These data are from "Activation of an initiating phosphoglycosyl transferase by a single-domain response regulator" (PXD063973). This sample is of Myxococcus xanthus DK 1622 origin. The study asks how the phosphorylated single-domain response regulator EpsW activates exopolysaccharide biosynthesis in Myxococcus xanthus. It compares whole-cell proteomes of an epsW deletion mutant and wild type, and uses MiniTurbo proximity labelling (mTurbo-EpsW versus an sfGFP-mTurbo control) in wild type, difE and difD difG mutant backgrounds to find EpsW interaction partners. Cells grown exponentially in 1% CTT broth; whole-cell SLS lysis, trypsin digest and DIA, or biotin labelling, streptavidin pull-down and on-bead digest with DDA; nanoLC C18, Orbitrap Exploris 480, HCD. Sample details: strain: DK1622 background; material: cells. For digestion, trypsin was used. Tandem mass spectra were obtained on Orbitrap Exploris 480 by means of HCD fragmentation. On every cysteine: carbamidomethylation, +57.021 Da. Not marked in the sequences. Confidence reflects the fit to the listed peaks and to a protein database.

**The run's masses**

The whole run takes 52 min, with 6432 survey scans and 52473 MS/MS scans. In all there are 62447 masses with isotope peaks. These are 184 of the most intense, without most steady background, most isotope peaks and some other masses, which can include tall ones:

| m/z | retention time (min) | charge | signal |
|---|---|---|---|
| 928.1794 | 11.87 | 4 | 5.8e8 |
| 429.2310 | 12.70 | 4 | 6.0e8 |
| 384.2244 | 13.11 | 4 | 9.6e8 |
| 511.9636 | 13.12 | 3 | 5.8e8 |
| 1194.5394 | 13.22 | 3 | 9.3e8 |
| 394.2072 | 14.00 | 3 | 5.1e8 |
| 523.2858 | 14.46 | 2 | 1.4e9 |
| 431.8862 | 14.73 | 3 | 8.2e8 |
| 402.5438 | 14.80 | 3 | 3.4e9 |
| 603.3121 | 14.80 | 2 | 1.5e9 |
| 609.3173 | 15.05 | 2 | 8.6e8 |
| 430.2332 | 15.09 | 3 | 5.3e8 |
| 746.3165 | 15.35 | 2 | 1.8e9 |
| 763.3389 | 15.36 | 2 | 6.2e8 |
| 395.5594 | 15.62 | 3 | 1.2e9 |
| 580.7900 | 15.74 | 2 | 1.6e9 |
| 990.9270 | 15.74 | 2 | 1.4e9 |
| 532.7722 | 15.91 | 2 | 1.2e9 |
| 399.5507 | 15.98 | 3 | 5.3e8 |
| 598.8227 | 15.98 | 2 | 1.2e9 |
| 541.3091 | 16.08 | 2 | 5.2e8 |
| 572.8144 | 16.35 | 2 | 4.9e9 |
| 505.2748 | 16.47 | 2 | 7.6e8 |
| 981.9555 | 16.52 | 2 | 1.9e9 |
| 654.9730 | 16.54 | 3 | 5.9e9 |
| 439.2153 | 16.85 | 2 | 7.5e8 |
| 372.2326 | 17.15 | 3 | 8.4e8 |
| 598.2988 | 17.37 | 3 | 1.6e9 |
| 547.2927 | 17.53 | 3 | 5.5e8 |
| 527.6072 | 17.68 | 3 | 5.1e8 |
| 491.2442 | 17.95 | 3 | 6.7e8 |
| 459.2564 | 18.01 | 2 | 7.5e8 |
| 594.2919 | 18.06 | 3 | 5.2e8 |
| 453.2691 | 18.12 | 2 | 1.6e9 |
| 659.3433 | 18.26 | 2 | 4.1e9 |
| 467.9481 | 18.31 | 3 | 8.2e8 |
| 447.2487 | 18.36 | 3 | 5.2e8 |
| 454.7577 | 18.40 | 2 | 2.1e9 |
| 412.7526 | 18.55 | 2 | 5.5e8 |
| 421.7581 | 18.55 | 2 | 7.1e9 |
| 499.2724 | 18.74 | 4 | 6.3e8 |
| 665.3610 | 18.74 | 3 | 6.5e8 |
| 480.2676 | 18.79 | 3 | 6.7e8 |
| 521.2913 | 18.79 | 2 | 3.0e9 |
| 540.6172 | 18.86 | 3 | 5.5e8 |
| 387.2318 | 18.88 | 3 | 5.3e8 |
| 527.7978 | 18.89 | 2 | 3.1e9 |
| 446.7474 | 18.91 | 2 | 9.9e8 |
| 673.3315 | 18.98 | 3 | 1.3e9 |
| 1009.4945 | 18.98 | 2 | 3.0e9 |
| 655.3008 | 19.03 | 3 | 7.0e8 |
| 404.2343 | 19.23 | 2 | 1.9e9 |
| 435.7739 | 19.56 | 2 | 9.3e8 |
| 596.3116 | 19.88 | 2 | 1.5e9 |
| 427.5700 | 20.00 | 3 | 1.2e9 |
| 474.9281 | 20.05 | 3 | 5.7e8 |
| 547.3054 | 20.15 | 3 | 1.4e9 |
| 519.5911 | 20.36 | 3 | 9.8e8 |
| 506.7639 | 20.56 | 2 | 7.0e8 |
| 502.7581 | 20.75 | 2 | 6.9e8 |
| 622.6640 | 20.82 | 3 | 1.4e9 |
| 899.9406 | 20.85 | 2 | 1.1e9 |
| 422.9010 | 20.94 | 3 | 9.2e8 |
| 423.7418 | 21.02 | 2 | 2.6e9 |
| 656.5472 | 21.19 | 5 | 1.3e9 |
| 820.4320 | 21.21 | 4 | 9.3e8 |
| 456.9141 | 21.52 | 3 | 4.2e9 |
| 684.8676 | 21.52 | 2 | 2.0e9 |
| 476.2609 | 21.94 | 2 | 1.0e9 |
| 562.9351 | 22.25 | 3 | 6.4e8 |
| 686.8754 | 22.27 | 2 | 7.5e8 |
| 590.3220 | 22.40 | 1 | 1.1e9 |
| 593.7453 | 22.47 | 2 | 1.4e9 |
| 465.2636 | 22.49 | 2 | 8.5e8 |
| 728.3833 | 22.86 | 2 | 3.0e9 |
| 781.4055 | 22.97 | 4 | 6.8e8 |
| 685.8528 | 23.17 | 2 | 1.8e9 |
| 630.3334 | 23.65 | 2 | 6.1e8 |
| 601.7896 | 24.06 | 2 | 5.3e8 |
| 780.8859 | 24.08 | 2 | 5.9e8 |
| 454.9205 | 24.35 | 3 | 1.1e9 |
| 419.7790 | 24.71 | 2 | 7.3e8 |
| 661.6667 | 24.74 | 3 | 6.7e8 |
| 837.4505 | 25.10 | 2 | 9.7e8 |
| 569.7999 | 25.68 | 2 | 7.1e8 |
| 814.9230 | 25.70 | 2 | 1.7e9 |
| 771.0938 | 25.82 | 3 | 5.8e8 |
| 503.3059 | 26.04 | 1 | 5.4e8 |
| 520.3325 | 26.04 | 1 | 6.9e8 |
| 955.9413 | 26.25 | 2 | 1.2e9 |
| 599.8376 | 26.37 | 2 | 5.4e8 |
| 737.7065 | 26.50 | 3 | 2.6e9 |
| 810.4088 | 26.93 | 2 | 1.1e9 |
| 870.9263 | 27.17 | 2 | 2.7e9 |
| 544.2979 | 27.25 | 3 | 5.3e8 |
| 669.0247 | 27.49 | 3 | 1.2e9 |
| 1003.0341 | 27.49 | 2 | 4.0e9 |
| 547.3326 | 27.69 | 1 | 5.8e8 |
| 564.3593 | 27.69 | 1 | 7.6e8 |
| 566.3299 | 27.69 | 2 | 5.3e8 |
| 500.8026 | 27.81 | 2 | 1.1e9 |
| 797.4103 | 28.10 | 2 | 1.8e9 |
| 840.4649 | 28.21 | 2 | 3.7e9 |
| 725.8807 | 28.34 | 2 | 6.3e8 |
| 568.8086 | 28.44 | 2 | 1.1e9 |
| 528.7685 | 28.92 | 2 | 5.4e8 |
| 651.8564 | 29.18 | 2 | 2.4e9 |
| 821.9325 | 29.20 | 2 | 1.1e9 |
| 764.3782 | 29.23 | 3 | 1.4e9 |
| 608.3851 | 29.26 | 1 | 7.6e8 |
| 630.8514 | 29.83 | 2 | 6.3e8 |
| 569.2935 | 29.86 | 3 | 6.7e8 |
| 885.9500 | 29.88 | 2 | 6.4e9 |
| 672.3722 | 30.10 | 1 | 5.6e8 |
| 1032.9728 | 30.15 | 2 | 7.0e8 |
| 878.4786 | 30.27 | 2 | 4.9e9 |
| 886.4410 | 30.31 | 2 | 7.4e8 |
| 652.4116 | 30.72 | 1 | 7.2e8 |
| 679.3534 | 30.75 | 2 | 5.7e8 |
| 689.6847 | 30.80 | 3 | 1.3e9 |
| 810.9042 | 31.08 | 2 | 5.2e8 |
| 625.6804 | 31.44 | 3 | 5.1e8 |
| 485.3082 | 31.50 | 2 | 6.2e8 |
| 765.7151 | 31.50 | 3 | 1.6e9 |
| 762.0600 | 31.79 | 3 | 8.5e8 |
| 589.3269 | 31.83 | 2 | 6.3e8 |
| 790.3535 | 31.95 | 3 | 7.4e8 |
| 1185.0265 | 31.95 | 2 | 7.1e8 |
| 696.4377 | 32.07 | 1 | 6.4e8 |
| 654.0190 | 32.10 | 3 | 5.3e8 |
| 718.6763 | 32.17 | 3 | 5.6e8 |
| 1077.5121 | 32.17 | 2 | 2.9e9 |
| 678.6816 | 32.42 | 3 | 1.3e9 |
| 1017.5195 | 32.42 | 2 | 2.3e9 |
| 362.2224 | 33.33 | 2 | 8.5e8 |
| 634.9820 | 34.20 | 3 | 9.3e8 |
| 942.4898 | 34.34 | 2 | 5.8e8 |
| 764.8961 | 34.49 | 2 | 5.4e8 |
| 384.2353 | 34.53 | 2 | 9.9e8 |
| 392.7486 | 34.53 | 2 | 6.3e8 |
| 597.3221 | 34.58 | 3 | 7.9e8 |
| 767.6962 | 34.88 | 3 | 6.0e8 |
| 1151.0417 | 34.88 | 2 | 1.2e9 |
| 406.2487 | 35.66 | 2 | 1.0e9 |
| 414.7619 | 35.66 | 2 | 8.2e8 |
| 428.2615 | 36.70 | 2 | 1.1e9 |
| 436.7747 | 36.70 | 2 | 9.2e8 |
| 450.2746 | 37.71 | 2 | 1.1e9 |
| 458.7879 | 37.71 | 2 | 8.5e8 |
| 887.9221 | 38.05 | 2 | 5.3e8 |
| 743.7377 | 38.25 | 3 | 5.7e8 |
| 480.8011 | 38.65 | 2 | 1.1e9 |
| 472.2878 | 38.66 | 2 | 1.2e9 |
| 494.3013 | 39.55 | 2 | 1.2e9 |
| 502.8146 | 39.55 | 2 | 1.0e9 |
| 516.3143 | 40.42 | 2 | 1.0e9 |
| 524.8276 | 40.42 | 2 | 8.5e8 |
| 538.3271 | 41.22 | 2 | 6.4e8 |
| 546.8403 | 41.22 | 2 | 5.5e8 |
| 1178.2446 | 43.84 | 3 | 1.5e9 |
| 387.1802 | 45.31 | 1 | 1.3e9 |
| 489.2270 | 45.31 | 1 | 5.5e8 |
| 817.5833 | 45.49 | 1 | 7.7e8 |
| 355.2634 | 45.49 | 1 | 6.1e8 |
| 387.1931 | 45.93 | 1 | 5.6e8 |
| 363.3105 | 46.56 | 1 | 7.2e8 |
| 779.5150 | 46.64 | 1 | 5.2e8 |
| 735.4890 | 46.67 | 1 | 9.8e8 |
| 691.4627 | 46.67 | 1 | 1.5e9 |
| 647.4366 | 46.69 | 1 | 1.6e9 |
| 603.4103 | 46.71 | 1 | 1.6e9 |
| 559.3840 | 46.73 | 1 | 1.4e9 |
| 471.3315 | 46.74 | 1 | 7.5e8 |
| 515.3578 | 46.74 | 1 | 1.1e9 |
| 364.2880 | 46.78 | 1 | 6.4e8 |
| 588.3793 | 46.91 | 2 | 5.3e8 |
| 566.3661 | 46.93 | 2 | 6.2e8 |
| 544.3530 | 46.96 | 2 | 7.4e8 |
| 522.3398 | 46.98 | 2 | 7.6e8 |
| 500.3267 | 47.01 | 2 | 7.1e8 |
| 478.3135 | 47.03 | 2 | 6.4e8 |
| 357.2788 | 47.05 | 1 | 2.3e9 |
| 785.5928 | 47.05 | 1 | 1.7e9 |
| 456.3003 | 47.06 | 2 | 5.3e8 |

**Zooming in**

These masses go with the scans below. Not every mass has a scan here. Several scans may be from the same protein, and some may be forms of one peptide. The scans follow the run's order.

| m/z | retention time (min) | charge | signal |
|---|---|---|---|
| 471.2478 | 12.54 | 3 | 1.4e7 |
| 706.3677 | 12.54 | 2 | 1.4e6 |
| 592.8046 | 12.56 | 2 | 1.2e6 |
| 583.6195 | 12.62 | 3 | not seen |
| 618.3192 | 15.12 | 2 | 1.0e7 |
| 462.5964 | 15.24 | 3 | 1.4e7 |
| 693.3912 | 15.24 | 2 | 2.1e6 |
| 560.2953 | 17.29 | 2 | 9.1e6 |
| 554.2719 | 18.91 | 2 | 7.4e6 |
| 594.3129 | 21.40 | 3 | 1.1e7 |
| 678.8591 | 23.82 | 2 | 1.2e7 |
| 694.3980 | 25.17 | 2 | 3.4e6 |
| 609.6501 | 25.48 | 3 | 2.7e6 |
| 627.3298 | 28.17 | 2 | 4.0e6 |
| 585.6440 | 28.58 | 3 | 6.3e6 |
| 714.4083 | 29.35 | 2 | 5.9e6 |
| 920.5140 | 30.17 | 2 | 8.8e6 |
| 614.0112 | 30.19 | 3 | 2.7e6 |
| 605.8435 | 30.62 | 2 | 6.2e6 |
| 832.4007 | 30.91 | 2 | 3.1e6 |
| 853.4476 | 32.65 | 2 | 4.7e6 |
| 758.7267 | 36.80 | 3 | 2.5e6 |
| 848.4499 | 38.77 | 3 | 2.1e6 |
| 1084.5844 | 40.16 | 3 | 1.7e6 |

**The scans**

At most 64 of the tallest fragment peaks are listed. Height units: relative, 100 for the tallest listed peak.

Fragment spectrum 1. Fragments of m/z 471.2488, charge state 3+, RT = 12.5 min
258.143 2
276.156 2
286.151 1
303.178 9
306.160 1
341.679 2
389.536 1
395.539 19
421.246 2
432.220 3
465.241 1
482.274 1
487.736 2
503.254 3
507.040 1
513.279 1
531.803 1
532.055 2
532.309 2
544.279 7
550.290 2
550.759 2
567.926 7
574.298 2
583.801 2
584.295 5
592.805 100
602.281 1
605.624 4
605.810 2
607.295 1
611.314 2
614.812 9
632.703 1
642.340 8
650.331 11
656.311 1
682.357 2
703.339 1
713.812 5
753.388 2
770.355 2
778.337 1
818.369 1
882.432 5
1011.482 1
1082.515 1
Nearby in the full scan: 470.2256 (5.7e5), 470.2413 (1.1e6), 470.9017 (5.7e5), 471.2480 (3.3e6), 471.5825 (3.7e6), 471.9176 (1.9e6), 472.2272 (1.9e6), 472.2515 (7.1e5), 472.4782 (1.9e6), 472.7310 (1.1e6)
Assigned peaks:
  303.178 y2 +QR
  432.220 y3 +E
  503.254 y4 +A
  574.298 y5 +A
  703.339 y6 +E
  818.369 y7 +D
  487.736 y8²⁺ +R
  544.279 y9²⁺ +L
  592.805 y10²⁺ +P
  395.539 y10³⁺
  642.340 y11²⁺ +V
  286.151 y2-NH3
  583.801 y10-H2O²⁺
  584.295 y10-NH3²⁺
  465.241 parent-H2O³⁺
  482.274 int PLRD
  611.314 int PLRDE
  682.357 int PLRDEA
Top hit: GAVPLRDEAAEQR
Confidence: 99%
From: SNF2/helicase domain protein (MXAN_2859, Q1D8F3)

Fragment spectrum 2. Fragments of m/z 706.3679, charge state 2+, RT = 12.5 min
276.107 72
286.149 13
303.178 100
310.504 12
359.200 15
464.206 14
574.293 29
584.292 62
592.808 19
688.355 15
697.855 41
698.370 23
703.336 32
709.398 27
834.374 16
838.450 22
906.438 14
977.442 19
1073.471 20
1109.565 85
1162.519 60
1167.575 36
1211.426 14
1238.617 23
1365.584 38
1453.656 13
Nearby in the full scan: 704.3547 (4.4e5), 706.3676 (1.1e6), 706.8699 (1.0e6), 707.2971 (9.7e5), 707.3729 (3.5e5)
Same neutral mass as scan 1, at another charge and at about the same time. Shared peaks include scan 1's y2, y5, y6 and y10²⁺.
Assigned peaks:
  303.178 y2 +QR
  574.293 y5 +AAE
  703.336 y6 +E
  592.808 y10²⁺
  709.398 b7
  838.450 b8 +E
  1109.565 b11 +AAE
  286.149 y2-NH3
  1167.575 y10-NH3
  584.292 y10-NH3²⁺
  697.855 parent-NH3²⁺
Top hit: GAVPLRDEAAEQR
Confidence: 90%
From: SNF2/helicase domain protein (MXAN_2859, Q1D8F3)

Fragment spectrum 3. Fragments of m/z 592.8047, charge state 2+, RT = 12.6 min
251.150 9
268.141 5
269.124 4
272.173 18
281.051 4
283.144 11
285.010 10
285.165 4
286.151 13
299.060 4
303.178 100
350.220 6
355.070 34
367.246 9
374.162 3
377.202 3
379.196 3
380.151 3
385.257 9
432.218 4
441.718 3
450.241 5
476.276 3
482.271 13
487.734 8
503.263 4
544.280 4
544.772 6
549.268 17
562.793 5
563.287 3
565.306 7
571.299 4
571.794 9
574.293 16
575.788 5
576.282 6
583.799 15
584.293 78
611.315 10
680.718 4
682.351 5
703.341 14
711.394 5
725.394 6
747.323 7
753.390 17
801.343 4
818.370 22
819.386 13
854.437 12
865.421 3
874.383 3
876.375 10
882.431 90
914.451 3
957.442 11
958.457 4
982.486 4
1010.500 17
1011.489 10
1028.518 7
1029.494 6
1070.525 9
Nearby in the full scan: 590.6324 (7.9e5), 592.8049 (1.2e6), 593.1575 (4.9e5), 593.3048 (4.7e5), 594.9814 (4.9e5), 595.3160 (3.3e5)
Against scan 2, this peptide measures about 227.13 Da lighter. The two peak together, so the shorter may have broken off the longer in the ion source. Recurring here: that scan's y2, y5 and y6. Moved by the same mass: that scan's b7 to 482.271 (b4 here), b8 to 611.315 (b5 here), b11 to 882.431 (b8 here).
Assigned peaks:
  303.178 y2 +QR
  432.218 y3 +E
  503.263 y4 +A
  574.293 y5 +A
  703.341 y6 +E
  818.370 y7 +D
  487.734 y8²⁺ +R
  544.280 y9²⁺ +L
  367.246 b3 +PLR
  482.271 b4 +D
  611.315 b5 +E
  682.351 b6 +A
  753.390 b7 +A
  377.202 b7²⁺
  882.431 b8 +E
  441.718 b8²⁺
  1010.500 b9 +Q
  285.165 y2-H2O
  286.151 y2-NH3
  801.343 y7-NH3
  957.442 y8-NH3
  1070.525 y9-NH3
  350.220 b3-NH3
  865.421 b8-NH3
  725.394 a7
  854.437 a8
  583.799 parent-H2O²⁺
  584.293 parent-NH3²⁺
Top hit: PLRDEAAEQR
Confidence: 99%
From: SNF2/helicase domain protein (MXAN_2859, Q1D8F3)

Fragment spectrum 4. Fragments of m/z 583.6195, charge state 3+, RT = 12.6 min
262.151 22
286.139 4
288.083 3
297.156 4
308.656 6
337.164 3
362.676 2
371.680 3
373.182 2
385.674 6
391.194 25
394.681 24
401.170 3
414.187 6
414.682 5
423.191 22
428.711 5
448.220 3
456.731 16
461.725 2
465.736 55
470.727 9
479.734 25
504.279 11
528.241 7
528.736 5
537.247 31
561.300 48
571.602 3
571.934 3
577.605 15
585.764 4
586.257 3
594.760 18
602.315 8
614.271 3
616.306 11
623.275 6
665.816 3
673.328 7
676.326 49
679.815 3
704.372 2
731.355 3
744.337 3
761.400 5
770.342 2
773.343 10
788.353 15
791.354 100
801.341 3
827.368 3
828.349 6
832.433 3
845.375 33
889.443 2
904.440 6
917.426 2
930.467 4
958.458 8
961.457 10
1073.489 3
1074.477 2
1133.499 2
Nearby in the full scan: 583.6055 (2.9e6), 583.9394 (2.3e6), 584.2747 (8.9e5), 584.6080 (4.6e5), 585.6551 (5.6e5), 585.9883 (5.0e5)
Assigned peaks:
  602.315 y6
  731.355 y7 +E
  917.426 y9 +GE
  704.372 b6
  761.400 b7 +G
  832.433 b8 +A
  889.443 b9 +G
  585.764 y13-NH3²⁺
  616.306 b5-NH3
  308.656 b5-NH3²⁺
  744.337 b15-H2O²⁺
Top hit: YRELAAGAGEEPSSSPK
Confidence: 90%
From: Uncharacterized protein (MXAN_4871, Q1D2U4)
Probably mixed in: KRDTDGDGLDDGLESR/3 at m/z 583.61, with y2 262.151, y3 391.194, y4 504.279, y5 561.300, b6 673.328, y6 676.326, b7 788.353, y7 791.354, b8 845.375, y8 904.440, b9 958.458, y9 961.457, b10 1073.489

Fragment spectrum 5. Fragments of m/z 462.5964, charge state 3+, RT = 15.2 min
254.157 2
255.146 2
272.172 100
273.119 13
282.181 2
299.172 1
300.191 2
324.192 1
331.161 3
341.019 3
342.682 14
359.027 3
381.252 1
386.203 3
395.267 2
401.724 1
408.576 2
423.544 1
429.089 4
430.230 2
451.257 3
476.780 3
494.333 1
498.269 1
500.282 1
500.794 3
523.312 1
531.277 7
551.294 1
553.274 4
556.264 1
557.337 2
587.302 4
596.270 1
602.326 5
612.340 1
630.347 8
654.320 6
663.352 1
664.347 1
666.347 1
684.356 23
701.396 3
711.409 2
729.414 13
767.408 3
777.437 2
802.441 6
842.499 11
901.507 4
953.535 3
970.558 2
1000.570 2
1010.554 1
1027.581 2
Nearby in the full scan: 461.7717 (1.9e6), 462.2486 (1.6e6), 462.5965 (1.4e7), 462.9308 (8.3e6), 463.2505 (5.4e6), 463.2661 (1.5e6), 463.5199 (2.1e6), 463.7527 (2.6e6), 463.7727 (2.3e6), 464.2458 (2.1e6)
Assigned peaks:
  272.172 y2 +PR
  602.326 y5 +SKD
  701.396 y6 +V
  802.441 y7 +T
  401.724 y7²⁺
  901.507 y8 +V
  451.257 y8²⁺
  1000.570 y9 +V
  500.794 y9²⁺
  557.337 y10²⁺ +I
  273.119 b3 +SGQ
  386.203 b4 +I
  255.146 y2-NH3
  498.269 y4-NH3
  282.181 int VVT-H2O
  299.172 int GQI
  300.191 int VVT
  331.161 int SKD
  430.230 int VSKD
Top hit: SGQIVVTVSKDPR
Confidence: 99%
From: SNF2/helicase domain protein (MXAN_2859, Q1D8F3)

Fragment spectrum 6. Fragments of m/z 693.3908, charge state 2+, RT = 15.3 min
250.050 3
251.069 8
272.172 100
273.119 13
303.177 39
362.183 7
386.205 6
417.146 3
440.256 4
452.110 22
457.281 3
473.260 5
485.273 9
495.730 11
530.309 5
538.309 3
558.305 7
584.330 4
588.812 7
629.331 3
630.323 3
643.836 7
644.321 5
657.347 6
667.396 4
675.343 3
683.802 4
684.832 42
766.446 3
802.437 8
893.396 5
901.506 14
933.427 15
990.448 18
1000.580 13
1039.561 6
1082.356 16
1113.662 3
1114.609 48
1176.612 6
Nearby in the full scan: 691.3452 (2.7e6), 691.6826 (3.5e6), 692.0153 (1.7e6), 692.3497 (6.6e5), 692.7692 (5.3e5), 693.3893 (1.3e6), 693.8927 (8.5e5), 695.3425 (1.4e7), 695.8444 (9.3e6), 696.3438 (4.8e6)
Same neutral mass as scan 5, at another charge and at about the same time. The peaks in common include scan 5's b3, b4, y2, y7, y8 and y9.
Assigned peaks:
  272.172 y2 +PR
  802.437 y7
  901.506 y8 +V
  1000.580 y9 +V
  1113.662 y10 +I
  273.119 b3 +SGQ
  386.205 b4 +I
  485.273 b5 +V
  1114.609 b11
  766.446 b8-H2O
Top hit: SGQIVVTVSKDPR
Confidence: 90%
From: SNF2/helicase domain protein (MXAN_2859, Q1D8F3)

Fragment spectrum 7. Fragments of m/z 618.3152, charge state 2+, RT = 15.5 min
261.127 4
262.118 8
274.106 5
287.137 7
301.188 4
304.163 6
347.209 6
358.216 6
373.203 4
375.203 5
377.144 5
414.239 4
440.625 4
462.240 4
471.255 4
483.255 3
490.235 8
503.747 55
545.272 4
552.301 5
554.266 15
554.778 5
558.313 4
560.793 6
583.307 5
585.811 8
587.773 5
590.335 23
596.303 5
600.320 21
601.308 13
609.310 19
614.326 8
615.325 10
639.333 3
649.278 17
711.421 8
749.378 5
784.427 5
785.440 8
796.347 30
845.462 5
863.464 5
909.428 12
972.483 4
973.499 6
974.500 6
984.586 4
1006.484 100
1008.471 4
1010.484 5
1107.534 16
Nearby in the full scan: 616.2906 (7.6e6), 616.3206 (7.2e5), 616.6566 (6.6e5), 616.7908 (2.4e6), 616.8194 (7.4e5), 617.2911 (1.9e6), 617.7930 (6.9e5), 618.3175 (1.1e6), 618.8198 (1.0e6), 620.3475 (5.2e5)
Assigned peaks:
  304.163 y2 +ER
  649.278 y5 +SEE
  796.347 y6 +F
  909.428 y7 +L
  1006.484 y8 +P
  503.747 y8²⁺
  1107.534 y9 +T
  554.266 y9²⁺
  287.137 y2-NH3
  545.272 y9-H2O²⁺
  609.310 parent-H2O²⁺
Top hit: KTPLFSEEER
Confidence: 99%
From: Phosphopantetheine adenylyltransferase (coaD, Q1D6Z1)

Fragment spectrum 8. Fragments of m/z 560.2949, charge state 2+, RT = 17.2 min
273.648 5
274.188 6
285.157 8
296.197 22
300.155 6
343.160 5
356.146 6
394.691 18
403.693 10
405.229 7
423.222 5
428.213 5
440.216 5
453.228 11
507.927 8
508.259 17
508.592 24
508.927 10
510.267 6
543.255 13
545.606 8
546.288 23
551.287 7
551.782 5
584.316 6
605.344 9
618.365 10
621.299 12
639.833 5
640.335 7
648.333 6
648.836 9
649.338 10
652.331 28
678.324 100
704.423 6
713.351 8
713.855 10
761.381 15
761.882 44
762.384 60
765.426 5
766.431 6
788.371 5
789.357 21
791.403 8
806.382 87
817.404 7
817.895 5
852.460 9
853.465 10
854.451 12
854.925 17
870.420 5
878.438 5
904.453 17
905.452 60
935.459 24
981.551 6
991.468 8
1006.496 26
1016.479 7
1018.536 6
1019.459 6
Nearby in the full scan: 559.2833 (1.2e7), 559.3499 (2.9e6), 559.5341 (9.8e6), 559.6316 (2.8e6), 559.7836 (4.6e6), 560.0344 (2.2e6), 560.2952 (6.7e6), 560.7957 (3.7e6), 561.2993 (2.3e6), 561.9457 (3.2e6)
Assigned peaks:
  274.188 y2 +VR
  405.229 y3 +M
  621.299 y5 +SE
  678.324 y6 +G
  806.382 y7 +Q
  403.693 y7²⁺
  905.452 y8 +V
  453.228 y8²⁺
  1006.496 y9 +T
  788.371 y7-H2O
  789.357 y7-NH3
  394.691 y7-H2O²⁺
  296.197 b3-H2O
  551.287 parent-H2O²⁺
  551.782 parent-NH3²⁺
  285.157 int VQG
Top hit: LTVQGSEMVR
Confidence: 99%
From: SNF2/helicase domain protein (MXAN_2859, Q1D8F3)
Probably mixed in: ALDQVGQPEEADKSFSEVKR/4 at m/z 559.03, with b3 300.155, b4 428.213, y6 765.426, y7 852.460

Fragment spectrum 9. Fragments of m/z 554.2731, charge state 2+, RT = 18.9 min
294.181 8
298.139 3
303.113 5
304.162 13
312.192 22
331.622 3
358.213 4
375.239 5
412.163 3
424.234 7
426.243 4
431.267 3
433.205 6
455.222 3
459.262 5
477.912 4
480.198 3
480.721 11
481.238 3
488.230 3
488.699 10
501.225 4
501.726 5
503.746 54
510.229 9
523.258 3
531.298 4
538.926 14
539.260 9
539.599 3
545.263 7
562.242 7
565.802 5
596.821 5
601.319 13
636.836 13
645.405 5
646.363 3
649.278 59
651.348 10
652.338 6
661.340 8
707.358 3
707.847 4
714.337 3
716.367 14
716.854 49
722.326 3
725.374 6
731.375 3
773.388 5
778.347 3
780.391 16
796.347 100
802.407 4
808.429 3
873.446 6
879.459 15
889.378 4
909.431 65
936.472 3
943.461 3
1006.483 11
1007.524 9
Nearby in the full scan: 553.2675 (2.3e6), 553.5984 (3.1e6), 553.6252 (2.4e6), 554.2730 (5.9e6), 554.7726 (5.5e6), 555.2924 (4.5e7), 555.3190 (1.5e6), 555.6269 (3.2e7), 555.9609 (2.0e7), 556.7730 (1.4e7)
Against scan 7, the neutral mass is about 128.08 Da lighter. Shared peaks include scan 7's y2, y5, y6, y7, y8 and y8²⁺.
Assigned peaks:
  304.162 y2 +ER
  433.205 y3 +E
  562.242 y4 +E
  649.278 y5 +S
  796.347 y6 +F
  909.431 y7 +L
  455.222 y7²⁺
  1006.483 y8 +P
  503.746 y8²⁺
  312.192 b3 +TPL
  459.262 b4 +F
  294.181 b3-H2O
  431.267 a4
  545.263 parent-H2O²⁺
  358.213 int PLF
Top hit: TPLFSEEER
Confidence: 90%
From: Phosphopantetheine adenylyltransferase (coaD, Q1D6Z1)

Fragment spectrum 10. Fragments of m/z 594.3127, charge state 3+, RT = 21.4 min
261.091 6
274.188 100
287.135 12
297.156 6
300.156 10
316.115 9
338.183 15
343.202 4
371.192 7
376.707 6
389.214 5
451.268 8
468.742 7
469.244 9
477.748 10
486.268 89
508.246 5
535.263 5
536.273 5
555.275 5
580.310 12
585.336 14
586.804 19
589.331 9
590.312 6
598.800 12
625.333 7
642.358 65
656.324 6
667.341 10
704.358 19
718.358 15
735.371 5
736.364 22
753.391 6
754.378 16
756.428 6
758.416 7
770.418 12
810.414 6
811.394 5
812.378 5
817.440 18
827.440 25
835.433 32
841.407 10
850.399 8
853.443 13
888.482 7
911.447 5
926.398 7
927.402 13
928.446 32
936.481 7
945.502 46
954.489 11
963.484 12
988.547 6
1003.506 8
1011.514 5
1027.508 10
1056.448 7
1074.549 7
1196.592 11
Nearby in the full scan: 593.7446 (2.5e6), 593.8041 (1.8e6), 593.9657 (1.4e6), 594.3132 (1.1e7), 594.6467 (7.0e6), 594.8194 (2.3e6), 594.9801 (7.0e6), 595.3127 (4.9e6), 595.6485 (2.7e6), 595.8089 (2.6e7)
Assigned peaks:
  274.188 y2 +VR
  389.214 y3 +D
  486.268 y4 +P
  585.336 y5 +V
  642.358 y6 +G
  770.418 y7 +Q
  827.440 y8 +G
  338.183 b3 +SLH
  451.268 b4 +L
  580.310 b5 +E
  667.341 b6 +S
  754.378 b7 +S
  853.443 b8 +V
  954.489 b9 +T
  477.748 b9²⁺
  1011.514 b10 +G
  1196.592 b12 +QG
  598.800 b12²⁺
  469.244 y4-NH3
  625.333 y6-NH3
  753.391 y7-NH3
  376.707 y7-H2O²⁺
  810.414 y8-NH3
  736.364 b7-H2O
  835.433 b8-H2O
  936.481 b9-H2O
  468.742 b9-H2O²⁺
  287.135 int TGQ
Top hit: SLHLESSVTGQGVPDVR
Confidence: 99%
From: SNF2/helicase domain protein (MXAN_2859, Q1D8F3)

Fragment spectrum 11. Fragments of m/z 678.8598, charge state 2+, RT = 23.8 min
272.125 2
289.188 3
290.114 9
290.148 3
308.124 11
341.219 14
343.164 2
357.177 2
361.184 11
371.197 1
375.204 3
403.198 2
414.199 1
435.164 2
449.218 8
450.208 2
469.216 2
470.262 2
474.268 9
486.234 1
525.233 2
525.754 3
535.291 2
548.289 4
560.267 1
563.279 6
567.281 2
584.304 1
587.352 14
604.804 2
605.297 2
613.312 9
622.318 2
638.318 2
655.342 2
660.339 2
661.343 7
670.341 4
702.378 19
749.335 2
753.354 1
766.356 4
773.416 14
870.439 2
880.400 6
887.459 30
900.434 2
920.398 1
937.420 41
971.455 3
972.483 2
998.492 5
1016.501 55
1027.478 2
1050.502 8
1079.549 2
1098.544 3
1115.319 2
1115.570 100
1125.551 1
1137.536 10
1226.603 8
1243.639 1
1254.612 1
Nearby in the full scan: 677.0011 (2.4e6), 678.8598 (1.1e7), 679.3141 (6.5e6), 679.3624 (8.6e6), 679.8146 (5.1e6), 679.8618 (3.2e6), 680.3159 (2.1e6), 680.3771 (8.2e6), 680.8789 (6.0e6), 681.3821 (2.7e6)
Assigned peaks:
  290.148 y2 +DR
  361.184 y3 +A
  474.268 y4 +L
  587.352 y5 +L
  702.378 y6 +D
  773.416 y7 +A
  887.459 y8 +N
  1016.501 y9 +E
  1115.570 y10 +V
  1243.639 y11 +Q
  622.318 y11²⁺
  341.219 b3 +LQV
  470.262 b4 +E
  584.304 b5 +N
  655.342 b6 +A
  870.439 y8-NH3
  998.492 y9-H2O
  1098.544 y10-NH3
  1226.603 y11-NH3
  613.312 y11-H2O²⁺
  567.281 b5-NH3
  638.318 b6-NH3
  670.341 parent-NH3²⁺
  343.164 int VEN
  357.177 int QVE
  414.199 int VENA
Top hit: LQVENADLLADR
Confidence: 99%
From: SNF2/helicase domain protein (MXAN_2859, Q1D8F3)

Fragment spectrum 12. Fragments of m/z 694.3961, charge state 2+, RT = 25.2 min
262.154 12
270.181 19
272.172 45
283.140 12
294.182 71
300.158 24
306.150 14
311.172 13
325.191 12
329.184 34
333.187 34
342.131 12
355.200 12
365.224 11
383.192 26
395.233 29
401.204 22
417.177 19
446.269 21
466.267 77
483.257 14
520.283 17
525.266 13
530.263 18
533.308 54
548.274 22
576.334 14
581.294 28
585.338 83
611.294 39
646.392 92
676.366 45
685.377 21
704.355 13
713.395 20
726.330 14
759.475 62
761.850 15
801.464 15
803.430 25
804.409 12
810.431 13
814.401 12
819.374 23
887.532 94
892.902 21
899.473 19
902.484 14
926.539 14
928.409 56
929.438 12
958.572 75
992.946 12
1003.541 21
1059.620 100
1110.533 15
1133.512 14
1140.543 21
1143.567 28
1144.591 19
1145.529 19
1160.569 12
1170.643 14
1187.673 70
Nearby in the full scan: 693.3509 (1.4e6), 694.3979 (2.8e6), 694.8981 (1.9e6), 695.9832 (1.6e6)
Assigned peaks:
  333.187 y3 +SAR
  446.269 y4 +I
  533.308 y5 +S
  646.392 y6 +L
  759.475 y7 +I
  887.532 y8 +Q
  958.572 y9 +A
  1059.620 y10 +T
  1187.673 y11 +Q
  329.184 b3 +TVQ
  1170.643 y11-NH3
  585.338 y11-H2O²⁺
  311.172 b3-H2O
  483.257 b5-H2O
Top hit: TVQTAQILSISAR
Confidence: 99%
From: Phosphohistidine phosphatase SixA (MXAN_5338, Q1D1I5)

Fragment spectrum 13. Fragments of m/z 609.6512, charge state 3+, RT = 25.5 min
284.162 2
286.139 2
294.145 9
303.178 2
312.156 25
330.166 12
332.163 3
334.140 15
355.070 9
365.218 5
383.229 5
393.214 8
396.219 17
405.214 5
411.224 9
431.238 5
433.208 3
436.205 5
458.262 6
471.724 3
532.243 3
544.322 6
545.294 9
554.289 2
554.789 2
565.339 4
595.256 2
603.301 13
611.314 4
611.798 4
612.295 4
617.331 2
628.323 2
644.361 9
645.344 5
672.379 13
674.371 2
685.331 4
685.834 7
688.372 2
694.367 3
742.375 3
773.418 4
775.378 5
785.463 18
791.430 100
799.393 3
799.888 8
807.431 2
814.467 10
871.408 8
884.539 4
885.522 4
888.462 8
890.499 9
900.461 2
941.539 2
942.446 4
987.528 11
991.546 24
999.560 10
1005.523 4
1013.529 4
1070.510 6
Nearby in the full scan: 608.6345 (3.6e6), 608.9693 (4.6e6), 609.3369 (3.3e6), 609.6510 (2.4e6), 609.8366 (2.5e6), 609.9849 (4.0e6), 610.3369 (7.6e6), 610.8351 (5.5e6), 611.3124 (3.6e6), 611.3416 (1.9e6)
Assigned peaks:
  458.262 y4
  545.294 y5 +S
  644.361 y6 +V
  814.467 y8 +GL
  628.323 b5
  871.408 b8 +AGD
  436.205 b8²⁺
  942.446 b9 +A
  471.724 b9²⁺
  1070.510 b11 +AG
Top hit: WRGDLAGDAAGLVSPDVK
Confidence: 90%
From: SNF2/helicase domain protein (MXAN_2859, Q1D8F3)
Probably mixed in: EVTVPEGTFLK/2 at m/z 610.34, with b3 330.166, y5 565.339, y7 791.430, y8 890.499, y9 991.546

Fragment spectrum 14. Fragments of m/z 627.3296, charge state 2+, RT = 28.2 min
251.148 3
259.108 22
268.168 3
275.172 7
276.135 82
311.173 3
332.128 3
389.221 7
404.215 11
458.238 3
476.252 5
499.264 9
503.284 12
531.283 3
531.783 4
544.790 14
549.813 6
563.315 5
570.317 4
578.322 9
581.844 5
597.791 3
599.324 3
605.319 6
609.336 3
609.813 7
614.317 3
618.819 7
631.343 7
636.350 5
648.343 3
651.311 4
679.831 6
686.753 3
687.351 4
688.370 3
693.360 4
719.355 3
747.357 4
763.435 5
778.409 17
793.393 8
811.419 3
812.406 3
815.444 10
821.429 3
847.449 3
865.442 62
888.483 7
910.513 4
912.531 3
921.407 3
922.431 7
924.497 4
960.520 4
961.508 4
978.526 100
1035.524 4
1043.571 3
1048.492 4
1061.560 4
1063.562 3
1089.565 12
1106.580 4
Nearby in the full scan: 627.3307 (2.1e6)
Assigned peaks:
  275.172 y3 +GAK
  404.215 y4 +E
  503.284 y5 +V
  631.343 y6 +Q
  778.409 y7 +F
  865.442 y8 +S
  978.526 y9 +L
  1106.580 y10 +Q
  276.135 b2 +FQ
  389.221 b3 +L
  476.252 b4 +S
  614.317 y6-NH3
  960.520 y9-H2O
  961.508 y9-NH3
  1089.565 y10-NH3
  544.790 y10-H2O²⁺
  259.108 b2-NH3
  458.238 b4-H2O
  618.819 parent-NH3²⁺
Top hit: FQLSFQVEGAK
Confidence: 99%
From: SNF2/helicase domain protein (MXAN_2859, Q1D8F3)

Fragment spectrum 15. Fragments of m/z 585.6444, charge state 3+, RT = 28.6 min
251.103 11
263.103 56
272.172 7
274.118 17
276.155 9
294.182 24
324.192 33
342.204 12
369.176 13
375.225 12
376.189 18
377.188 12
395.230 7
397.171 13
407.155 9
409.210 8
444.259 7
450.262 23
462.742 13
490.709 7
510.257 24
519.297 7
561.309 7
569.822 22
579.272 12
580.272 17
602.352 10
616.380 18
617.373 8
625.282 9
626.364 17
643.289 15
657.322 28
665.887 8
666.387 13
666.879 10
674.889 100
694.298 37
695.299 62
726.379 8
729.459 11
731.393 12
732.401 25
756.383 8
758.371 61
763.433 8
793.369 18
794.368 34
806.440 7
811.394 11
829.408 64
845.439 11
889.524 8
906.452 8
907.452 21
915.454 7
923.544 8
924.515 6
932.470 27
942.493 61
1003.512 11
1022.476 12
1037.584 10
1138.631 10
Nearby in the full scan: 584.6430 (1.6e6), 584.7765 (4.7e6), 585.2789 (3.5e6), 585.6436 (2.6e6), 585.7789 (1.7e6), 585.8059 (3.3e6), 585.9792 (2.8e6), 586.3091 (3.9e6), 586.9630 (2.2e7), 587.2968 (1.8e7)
Assigned peaks:
  616.380 y5
  729.459 y6 +L
  923.544 y8 +GH
  1037.584 y9 +N
  519.297 y9²⁺
  1138.631 y10 +T
  569.822 y10²⁺
  626.364 y11²⁺ +L
  674.889 y12²⁺ +P
  732.401 y13²⁺ +D
  407.155 b4
  561.309 y10-NH3²⁺
  665.887 y12-H2O²⁺
  274.118 b3-H2O
Top hit: GSFDPLTNGHLSLIQR
Confidence: 99%
From: Phosphopantetheine adenylyltransferase (coaD, Q1D6Z1)

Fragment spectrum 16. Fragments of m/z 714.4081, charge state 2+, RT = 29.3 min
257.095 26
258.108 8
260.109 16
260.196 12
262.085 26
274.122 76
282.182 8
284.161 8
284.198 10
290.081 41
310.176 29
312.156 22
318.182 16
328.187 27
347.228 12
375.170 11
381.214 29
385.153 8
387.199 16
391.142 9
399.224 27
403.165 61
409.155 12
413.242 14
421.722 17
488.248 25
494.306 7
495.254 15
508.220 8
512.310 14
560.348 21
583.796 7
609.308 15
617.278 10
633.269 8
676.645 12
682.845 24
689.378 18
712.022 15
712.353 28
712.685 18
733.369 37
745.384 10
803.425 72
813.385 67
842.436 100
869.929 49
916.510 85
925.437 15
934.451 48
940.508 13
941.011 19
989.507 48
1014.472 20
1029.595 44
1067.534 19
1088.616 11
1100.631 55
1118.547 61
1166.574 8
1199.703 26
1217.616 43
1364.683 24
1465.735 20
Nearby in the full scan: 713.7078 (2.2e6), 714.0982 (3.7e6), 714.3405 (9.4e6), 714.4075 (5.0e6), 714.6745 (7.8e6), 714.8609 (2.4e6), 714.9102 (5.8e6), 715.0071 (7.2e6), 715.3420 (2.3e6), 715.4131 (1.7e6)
Assigned peaks:
  260.196 y2 +LK
  689.378 y7
  803.425 y8 +N
  916.510 y9 +L
  1029.595 y10 +L
  1100.631 y11 +A
  1199.703 y12 +V
  328.187 b3 +EVV
  399.224 b4 +A
  512.310 b5 +L
  310.176 b3-H2O
  381.214 b4-H2O
  284.198 int VAL
Top hit: EVVALLNEGGSVLK
Confidence: 99%
From: SNF2/helicase domain protein (MXAN_2859, Q1D8F3)
Probably mixed in: LCELCTFVEFPKETPDR/3 at m/z 714.34, with b2 274.122, y3 387.199, b3 403.165, y4 488.248, y6 745.384, y7 842.436, y8 989.507, y9 1118.547, y10 1217.616, y11 1364.683, y12 1465.735

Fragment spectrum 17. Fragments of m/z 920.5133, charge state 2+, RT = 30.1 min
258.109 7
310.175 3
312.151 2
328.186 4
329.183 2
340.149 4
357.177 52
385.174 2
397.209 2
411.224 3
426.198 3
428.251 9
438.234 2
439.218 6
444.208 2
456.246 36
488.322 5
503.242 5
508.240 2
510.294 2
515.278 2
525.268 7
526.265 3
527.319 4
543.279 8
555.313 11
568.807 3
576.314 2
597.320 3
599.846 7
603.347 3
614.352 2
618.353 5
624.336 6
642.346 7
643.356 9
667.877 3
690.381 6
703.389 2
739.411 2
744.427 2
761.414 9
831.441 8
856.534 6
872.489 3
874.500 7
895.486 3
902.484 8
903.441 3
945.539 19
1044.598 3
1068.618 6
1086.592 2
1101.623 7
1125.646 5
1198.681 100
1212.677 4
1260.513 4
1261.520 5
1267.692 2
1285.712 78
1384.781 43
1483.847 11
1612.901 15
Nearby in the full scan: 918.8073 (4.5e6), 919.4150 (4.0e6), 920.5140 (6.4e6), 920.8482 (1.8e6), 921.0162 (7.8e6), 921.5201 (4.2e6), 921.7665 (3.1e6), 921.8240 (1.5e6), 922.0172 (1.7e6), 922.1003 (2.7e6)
Assigned peaks:
  488.322 y4
  603.347 y5 +D
  690.381 y6 +S
  761.414 y7 +A
  874.500 y8 +L
  945.539 y9 +A
  1044.598 y10 +V
  1101.623 y11 +G
  1198.681 y12 +P
  599.846 y12²⁺
  1285.712 y13 +S
  643.356 y13²⁺
  1384.781 y14 +V
  1483.847 y15 +V
  1612.901 y16 +E
  357.177 b3 +VQE
  456.246 b4 +V
  555.313 b5 +V
  642.346 b6 +S
  895.486 b9 +PGV
  1267.692 y13-H2O
  340.149 b3-NH3
  438.234 b4-H2O
  439.218 b4-NH3
  624.336 b6-H2O
  329.183 a3
  428.251 a4
  527.319 a5
  614.352 a6
  258.109 int QE
  310.175 int EVV-H2O
  328.186 int EVV
Top hit: VQEVVSPGVALASDTLVR
Confidence: 99%
From: SNF2/helicase domain protein (MXAN_2859, Q1D8F3)

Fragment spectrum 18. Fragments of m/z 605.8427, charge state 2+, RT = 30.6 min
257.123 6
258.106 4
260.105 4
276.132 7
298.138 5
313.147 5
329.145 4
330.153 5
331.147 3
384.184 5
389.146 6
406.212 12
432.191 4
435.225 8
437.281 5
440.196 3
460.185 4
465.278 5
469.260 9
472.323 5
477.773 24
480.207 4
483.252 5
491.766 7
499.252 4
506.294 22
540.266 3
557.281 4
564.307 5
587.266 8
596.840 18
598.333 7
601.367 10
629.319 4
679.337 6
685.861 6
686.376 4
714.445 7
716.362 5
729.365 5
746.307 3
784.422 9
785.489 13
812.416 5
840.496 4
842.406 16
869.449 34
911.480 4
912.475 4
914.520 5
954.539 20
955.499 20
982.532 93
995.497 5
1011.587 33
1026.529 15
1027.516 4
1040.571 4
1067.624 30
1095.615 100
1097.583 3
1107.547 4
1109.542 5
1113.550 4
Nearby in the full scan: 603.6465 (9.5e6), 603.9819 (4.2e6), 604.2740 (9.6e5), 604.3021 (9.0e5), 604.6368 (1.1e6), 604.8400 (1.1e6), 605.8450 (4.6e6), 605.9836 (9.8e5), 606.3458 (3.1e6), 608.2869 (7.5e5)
Assigned peaks:
  472.323 y4
  601.367 y5 +E
  714.445 y6 +L
  785.489 y7 +A
  914.520 y8 +E
  1011.587 y9 +P
  506.294 y9²⁺
  480.207 b5-NH3
  596.840 parent-H2O²⁺
Top hit: QAPEALEAILR
Confidence: 99%
From: a variant or close relative of SNF2/helicase domain protein (MXAN_2859, Q1D8F3)

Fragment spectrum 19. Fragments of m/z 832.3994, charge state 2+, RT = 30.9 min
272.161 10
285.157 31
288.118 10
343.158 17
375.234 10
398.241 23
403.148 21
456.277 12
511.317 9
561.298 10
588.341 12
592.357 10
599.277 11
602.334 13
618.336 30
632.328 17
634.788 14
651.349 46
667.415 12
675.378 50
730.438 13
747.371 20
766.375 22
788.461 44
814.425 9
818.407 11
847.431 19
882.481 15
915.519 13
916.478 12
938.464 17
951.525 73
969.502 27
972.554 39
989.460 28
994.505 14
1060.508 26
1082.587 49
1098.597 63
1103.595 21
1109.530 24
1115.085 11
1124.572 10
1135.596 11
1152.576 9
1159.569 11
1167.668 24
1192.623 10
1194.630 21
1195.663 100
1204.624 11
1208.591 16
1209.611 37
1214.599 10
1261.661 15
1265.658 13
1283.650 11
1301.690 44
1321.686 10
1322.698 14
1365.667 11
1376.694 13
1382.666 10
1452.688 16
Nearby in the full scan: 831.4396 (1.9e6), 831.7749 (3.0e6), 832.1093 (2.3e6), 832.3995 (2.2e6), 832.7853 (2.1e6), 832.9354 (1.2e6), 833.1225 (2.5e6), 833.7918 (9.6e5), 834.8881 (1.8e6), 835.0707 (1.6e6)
Assigned peaks:
  588.341 y5
  675.378 y6 +S
  788.461 y7 +I
  951.525 y8 +Y
  1098.597 y9 +F
  1261.661 y10 +Y
  1376.694 y11 +D
  288.118 b3 +TGE
  403.148 b4 +D
Top hit: TGEDYFYISSNLVR
Confidence: 99%
From: Phosphopantetheine adenylyltransferase (coaD, Q1D6Z1)

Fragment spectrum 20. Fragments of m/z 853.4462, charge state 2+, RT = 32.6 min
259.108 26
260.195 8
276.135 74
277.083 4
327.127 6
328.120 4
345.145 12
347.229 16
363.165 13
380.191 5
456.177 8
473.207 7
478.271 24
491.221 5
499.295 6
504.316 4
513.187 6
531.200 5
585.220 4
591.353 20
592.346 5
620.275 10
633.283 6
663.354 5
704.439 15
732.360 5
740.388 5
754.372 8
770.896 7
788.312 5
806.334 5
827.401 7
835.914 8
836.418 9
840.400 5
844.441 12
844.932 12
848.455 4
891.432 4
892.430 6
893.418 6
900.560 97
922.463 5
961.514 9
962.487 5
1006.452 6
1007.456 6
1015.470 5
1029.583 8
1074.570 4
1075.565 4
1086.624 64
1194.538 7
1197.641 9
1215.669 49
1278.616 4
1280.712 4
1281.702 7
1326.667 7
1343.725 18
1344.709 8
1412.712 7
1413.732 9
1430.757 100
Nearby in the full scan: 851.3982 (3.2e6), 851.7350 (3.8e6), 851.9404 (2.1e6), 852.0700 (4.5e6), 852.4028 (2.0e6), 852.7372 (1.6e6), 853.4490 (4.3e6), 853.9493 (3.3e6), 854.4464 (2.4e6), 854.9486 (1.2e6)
Assigned peaks:
  260.195 y2 +LK
  347.229 y3 +S
  478.271 y4 +M
  591.353 y5 +L
  704.439 y6 +L
  900.560 y8 +PV
  1086.624 y10 +GE
  1215.669 y11 +E
  1343.725 y12 +Q
  1430.757 y13 +S
  276.135 b2 +FQ
  363.165 b3 +S
  491.221 b4 +Q
  620.275 b5 +E
  806.334 b7 +GE
  663.354 y12-H2O²⁺
  1413.732 y13-NH3
  259.108 b2-NH3
  788.312 b7-H2O
  844.441 parent-H2O²⁺
  844.932 parent-NH3²⁺
Top hit: FQSQEGEPVLLMSLK
Confidence: 99%
From: SNF2/helicase domain protein (MXAN_2859, Q1D8F3)

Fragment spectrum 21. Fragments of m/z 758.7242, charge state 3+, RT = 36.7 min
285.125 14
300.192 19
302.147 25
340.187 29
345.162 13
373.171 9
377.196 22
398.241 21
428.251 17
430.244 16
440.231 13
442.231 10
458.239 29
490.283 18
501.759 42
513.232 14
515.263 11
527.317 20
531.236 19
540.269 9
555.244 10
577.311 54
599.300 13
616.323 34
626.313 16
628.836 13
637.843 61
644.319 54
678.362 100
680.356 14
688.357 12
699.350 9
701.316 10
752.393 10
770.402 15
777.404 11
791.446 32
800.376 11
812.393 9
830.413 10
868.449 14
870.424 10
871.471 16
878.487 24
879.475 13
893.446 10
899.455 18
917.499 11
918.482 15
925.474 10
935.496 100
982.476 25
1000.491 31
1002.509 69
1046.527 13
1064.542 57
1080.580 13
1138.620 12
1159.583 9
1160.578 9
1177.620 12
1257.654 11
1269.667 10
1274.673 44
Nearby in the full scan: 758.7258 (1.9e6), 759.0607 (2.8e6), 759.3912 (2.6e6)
Assigned peaks:
  377.196 y3 +MAR
  490.283 y4 +L
  577.311 y5 +S
  678.362 y6 +T
  791.446 y7 +L
  878.487 y8 +S
  935.496 y9 +G
  1064.542 y10 +E
  1177.620 y11 +L
  1274.673 y12 +P
  637.843 y12²⁺
  688.357 y13²⁺ +T
  300.192 b3 +SIV
  428.251 b4 +Q
  527.317 b5 +V
  770.402 b8 +DGA
  899.455 b9 +E
  1000.491 b10 +T
  917.499 y9-H2O
  918.482 y9-NH3
  1046.527 y10-H2O
  1160.578 y11-NH3
  1257.654 y12-NH3
  628.836 y12-H2O²⁺
  752.393 b8-H2O
  982.476 b10-H2O
  340.187 int PLE
  442.231 int VQVD
Top hit: SIVQVDGAETPLEGSLTSLMAR
Confidence: 99%
From: SNF2/helicase domain protein (MXAN_2859, Q1D8F3)

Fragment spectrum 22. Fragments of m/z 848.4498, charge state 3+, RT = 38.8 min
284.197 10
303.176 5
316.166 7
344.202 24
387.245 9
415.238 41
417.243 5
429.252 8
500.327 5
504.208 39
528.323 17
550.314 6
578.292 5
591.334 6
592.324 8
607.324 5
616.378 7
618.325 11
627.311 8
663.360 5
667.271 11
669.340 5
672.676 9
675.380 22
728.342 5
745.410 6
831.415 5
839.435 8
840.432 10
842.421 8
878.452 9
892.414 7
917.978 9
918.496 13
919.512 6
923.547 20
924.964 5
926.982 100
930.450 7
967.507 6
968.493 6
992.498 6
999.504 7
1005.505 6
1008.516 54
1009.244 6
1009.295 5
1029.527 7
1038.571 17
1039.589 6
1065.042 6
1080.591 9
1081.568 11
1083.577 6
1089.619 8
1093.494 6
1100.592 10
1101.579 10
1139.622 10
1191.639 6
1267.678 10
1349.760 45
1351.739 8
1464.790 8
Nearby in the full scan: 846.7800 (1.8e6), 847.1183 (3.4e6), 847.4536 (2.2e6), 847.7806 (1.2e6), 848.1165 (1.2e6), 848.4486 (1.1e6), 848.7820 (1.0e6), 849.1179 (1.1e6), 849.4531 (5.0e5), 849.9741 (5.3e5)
Assigned peaks:
  303.176 y2 +QR
  616.378 y5 +SLI
  923.547 y8 +GHL
  1038.571 y9 +N(deam)
  1139.622 y10 +T
  1349.760 y12 +PL
  675.380 y12²⁺
  1464.790 y13 +D
  878.452 y16²⁺ +GSF
  926.982 y17²⁺ +P
  1008.516 y18²⁺ +Y
  1065.042 y19²⁺ +I
  1100.592 y20²⁺ +A
  344.202 b3 +MLV
  415.238 b4 +A
  528.323 b5 +I
  917.978 y17-H2O²⁺
  999.504 b19-NH3²⁺
  387.245 a4
  500.327 a5
  284.197 int LVA
  504.208 int PGSFD
Top hit: MLVAIYPGSFDPLTN(deam)GHLSLIQR
Confidence: 99%
From: Phosphopantetheine adenylyltransferase (coaD, Q1D6Z1)

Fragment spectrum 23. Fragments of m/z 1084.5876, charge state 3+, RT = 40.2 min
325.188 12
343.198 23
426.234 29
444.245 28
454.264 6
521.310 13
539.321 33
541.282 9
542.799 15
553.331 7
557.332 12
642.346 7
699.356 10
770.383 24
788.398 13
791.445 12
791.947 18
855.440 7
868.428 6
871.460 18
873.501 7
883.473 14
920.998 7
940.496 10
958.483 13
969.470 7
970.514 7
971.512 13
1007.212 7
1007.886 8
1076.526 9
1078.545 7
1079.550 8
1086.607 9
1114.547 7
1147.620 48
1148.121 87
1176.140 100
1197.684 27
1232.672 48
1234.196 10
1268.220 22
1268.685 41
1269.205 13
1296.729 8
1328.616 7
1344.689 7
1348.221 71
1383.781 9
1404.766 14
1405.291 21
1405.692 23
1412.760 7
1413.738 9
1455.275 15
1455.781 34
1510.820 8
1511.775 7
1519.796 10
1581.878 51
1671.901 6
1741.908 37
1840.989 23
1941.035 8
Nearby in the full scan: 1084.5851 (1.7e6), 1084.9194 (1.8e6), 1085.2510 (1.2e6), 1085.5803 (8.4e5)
Assigned peaks:
  873.501 y7
  542.799 y9²⁺ +PN
  1197.684 y10 +L
  1296.729 y11 +V
  1383.781 y12 +S
  1581.878 y14 +PT
  791.445 y14²⁺
  1741.908 y15 +C
  871.460 y15²⁺
  1840.989 y16 +V
  920.998 y16²⁺
  970.514 y17²⁺ +V
  1147.620 y21²⁺
  1176.140 y22²⁺ +G
  1232.672 y23²⁺ +L
  1348.221 y25²⁺ +CA
  1404.766 y26²⁺ +I
  1455.275 y27²⁺ +T
  343.198 b3 +TLQ
  444.245 b4 +T
  557.332 b5 +I
  788.398 b7 +CA
  1510.820 b15
  325.188 b3-H2O
  426.234 b4-H2O
  539.321 b5-H2O
  699.356 b6-H2O
  770.383 b7-H2O
  883.473 b8-H2O
  940.496 b9-H2O
  454.264 int PGSLV
  791.947 y14²⁺ M+1
  1148.121 y21²⁺ M+1
  1455.781 y27²⁺ M+1
Top hit: TLQTICALGPGSLVVCPTSVLPNWAAELKR
Confidence: 90%
From: SNF2/helicase domain protein (MXAN_2859, Q1D8F3)

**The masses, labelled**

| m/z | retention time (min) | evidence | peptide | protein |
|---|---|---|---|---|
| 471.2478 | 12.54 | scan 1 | GAVPLRDEAAEQR | SNF2/helicase domain protein (Q1D8F3) |
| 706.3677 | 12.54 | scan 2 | GAVPLRDEAAEQR | SNF2/helicase domain protein (Q1D8F3) |
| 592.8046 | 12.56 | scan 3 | PLRDEAAEQR | SNF2/helicase domain protein (Q1D8F3) |
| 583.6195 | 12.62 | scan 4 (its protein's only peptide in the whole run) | YRELAAGAGEEPSSSPK | Uncharacterized protein (Q1D2U4) (rests on one peptide) |
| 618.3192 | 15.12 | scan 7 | KTPLFSEEER | coaD |
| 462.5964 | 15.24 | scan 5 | SGQIVVTVSKDPR | SNF2/helicase domain protein (Q1D8F3) |
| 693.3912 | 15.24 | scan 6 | SGQIVVTVSKDPR | SNF2/helicase domain protein (Q1D8F3) |
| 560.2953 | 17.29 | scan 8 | LTVQGSEMVR | SNF2/helicase domain protein (Q1D8F3) |
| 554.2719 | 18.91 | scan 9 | TPLFSEEER | coaD |
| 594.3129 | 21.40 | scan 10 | SLHLESSVTGQGVPDVR | SNF2/helicase domain protein (Q1D8F3) |
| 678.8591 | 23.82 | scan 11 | LQVENADLLADR | SNF2/helicase domain protein (Q1D8F3) |
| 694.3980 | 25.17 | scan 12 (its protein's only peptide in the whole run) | TVQTAQILSISAR | Phosphohistidine phosphatase SixA (Q1D1I5) (rests on one peptide) |
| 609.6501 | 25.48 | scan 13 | WRGDLAGDAAGLVSPDVK | SNF2/helicase domain protein (Q1D8F3) |
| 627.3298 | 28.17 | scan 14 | FQLSFQVEGAK | SNF2/helicase domain protein (Q1D8F3) |
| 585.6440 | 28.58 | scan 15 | GSFDPLTNGHLSLIQR | coaD |
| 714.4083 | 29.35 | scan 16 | EVVALLNEGGSVLK | SNF2/helicase domain protein (Q1D8F3) |
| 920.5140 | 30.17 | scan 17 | VQEVVSPGVALASDTLVR | SNF2/helicase domain protein (Q1D8F3) |
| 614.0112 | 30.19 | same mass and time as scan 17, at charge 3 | VQEVVSPGVALASDTLVR | SNF2/helicase domain protein (Q1D8F3) |
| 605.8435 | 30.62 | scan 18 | QAPEALEAILR | a variant or close relative of SNF2/helicase domain protein (Q1D8F3) |
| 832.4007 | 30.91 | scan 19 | TGEDYFYISSNLVR | coaD |
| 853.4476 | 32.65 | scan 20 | FQSQEGEPVLLMSLK | SNF2/helicase domain protein (Q1D8F3) |
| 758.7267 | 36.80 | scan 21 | SIVQVDGAETPLEGSLTSLMAR | SNF2/helicase domain protein (Q1D8F3) |
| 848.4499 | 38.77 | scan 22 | MLVAIYPGSFDPLTN(deam)GHLSLIQR | coaD |
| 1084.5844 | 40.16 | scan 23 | TLQTICALGPGSLVVCPTSVLPNWAAELKR | SNF2/helicase domain protein (Q1D8F3) |

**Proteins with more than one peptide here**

- Scans 1, 2, 3, 5, 6, 8, 10, 11, 13, 14, 16, 17, 18, 20, 21 and 23: 14 peptides of SNF2/helicase domain protein (MXAN_2859, Q1D8F3) or of its close relatives.
- Scans 7, 9, 15, 19 and 22: 5 peptides of Phosphopantetheine adenylyltransferase (coaD, Q1D6Z1). These scans cover residues 1-23, 41-50 and 118-131 of its 160 residues.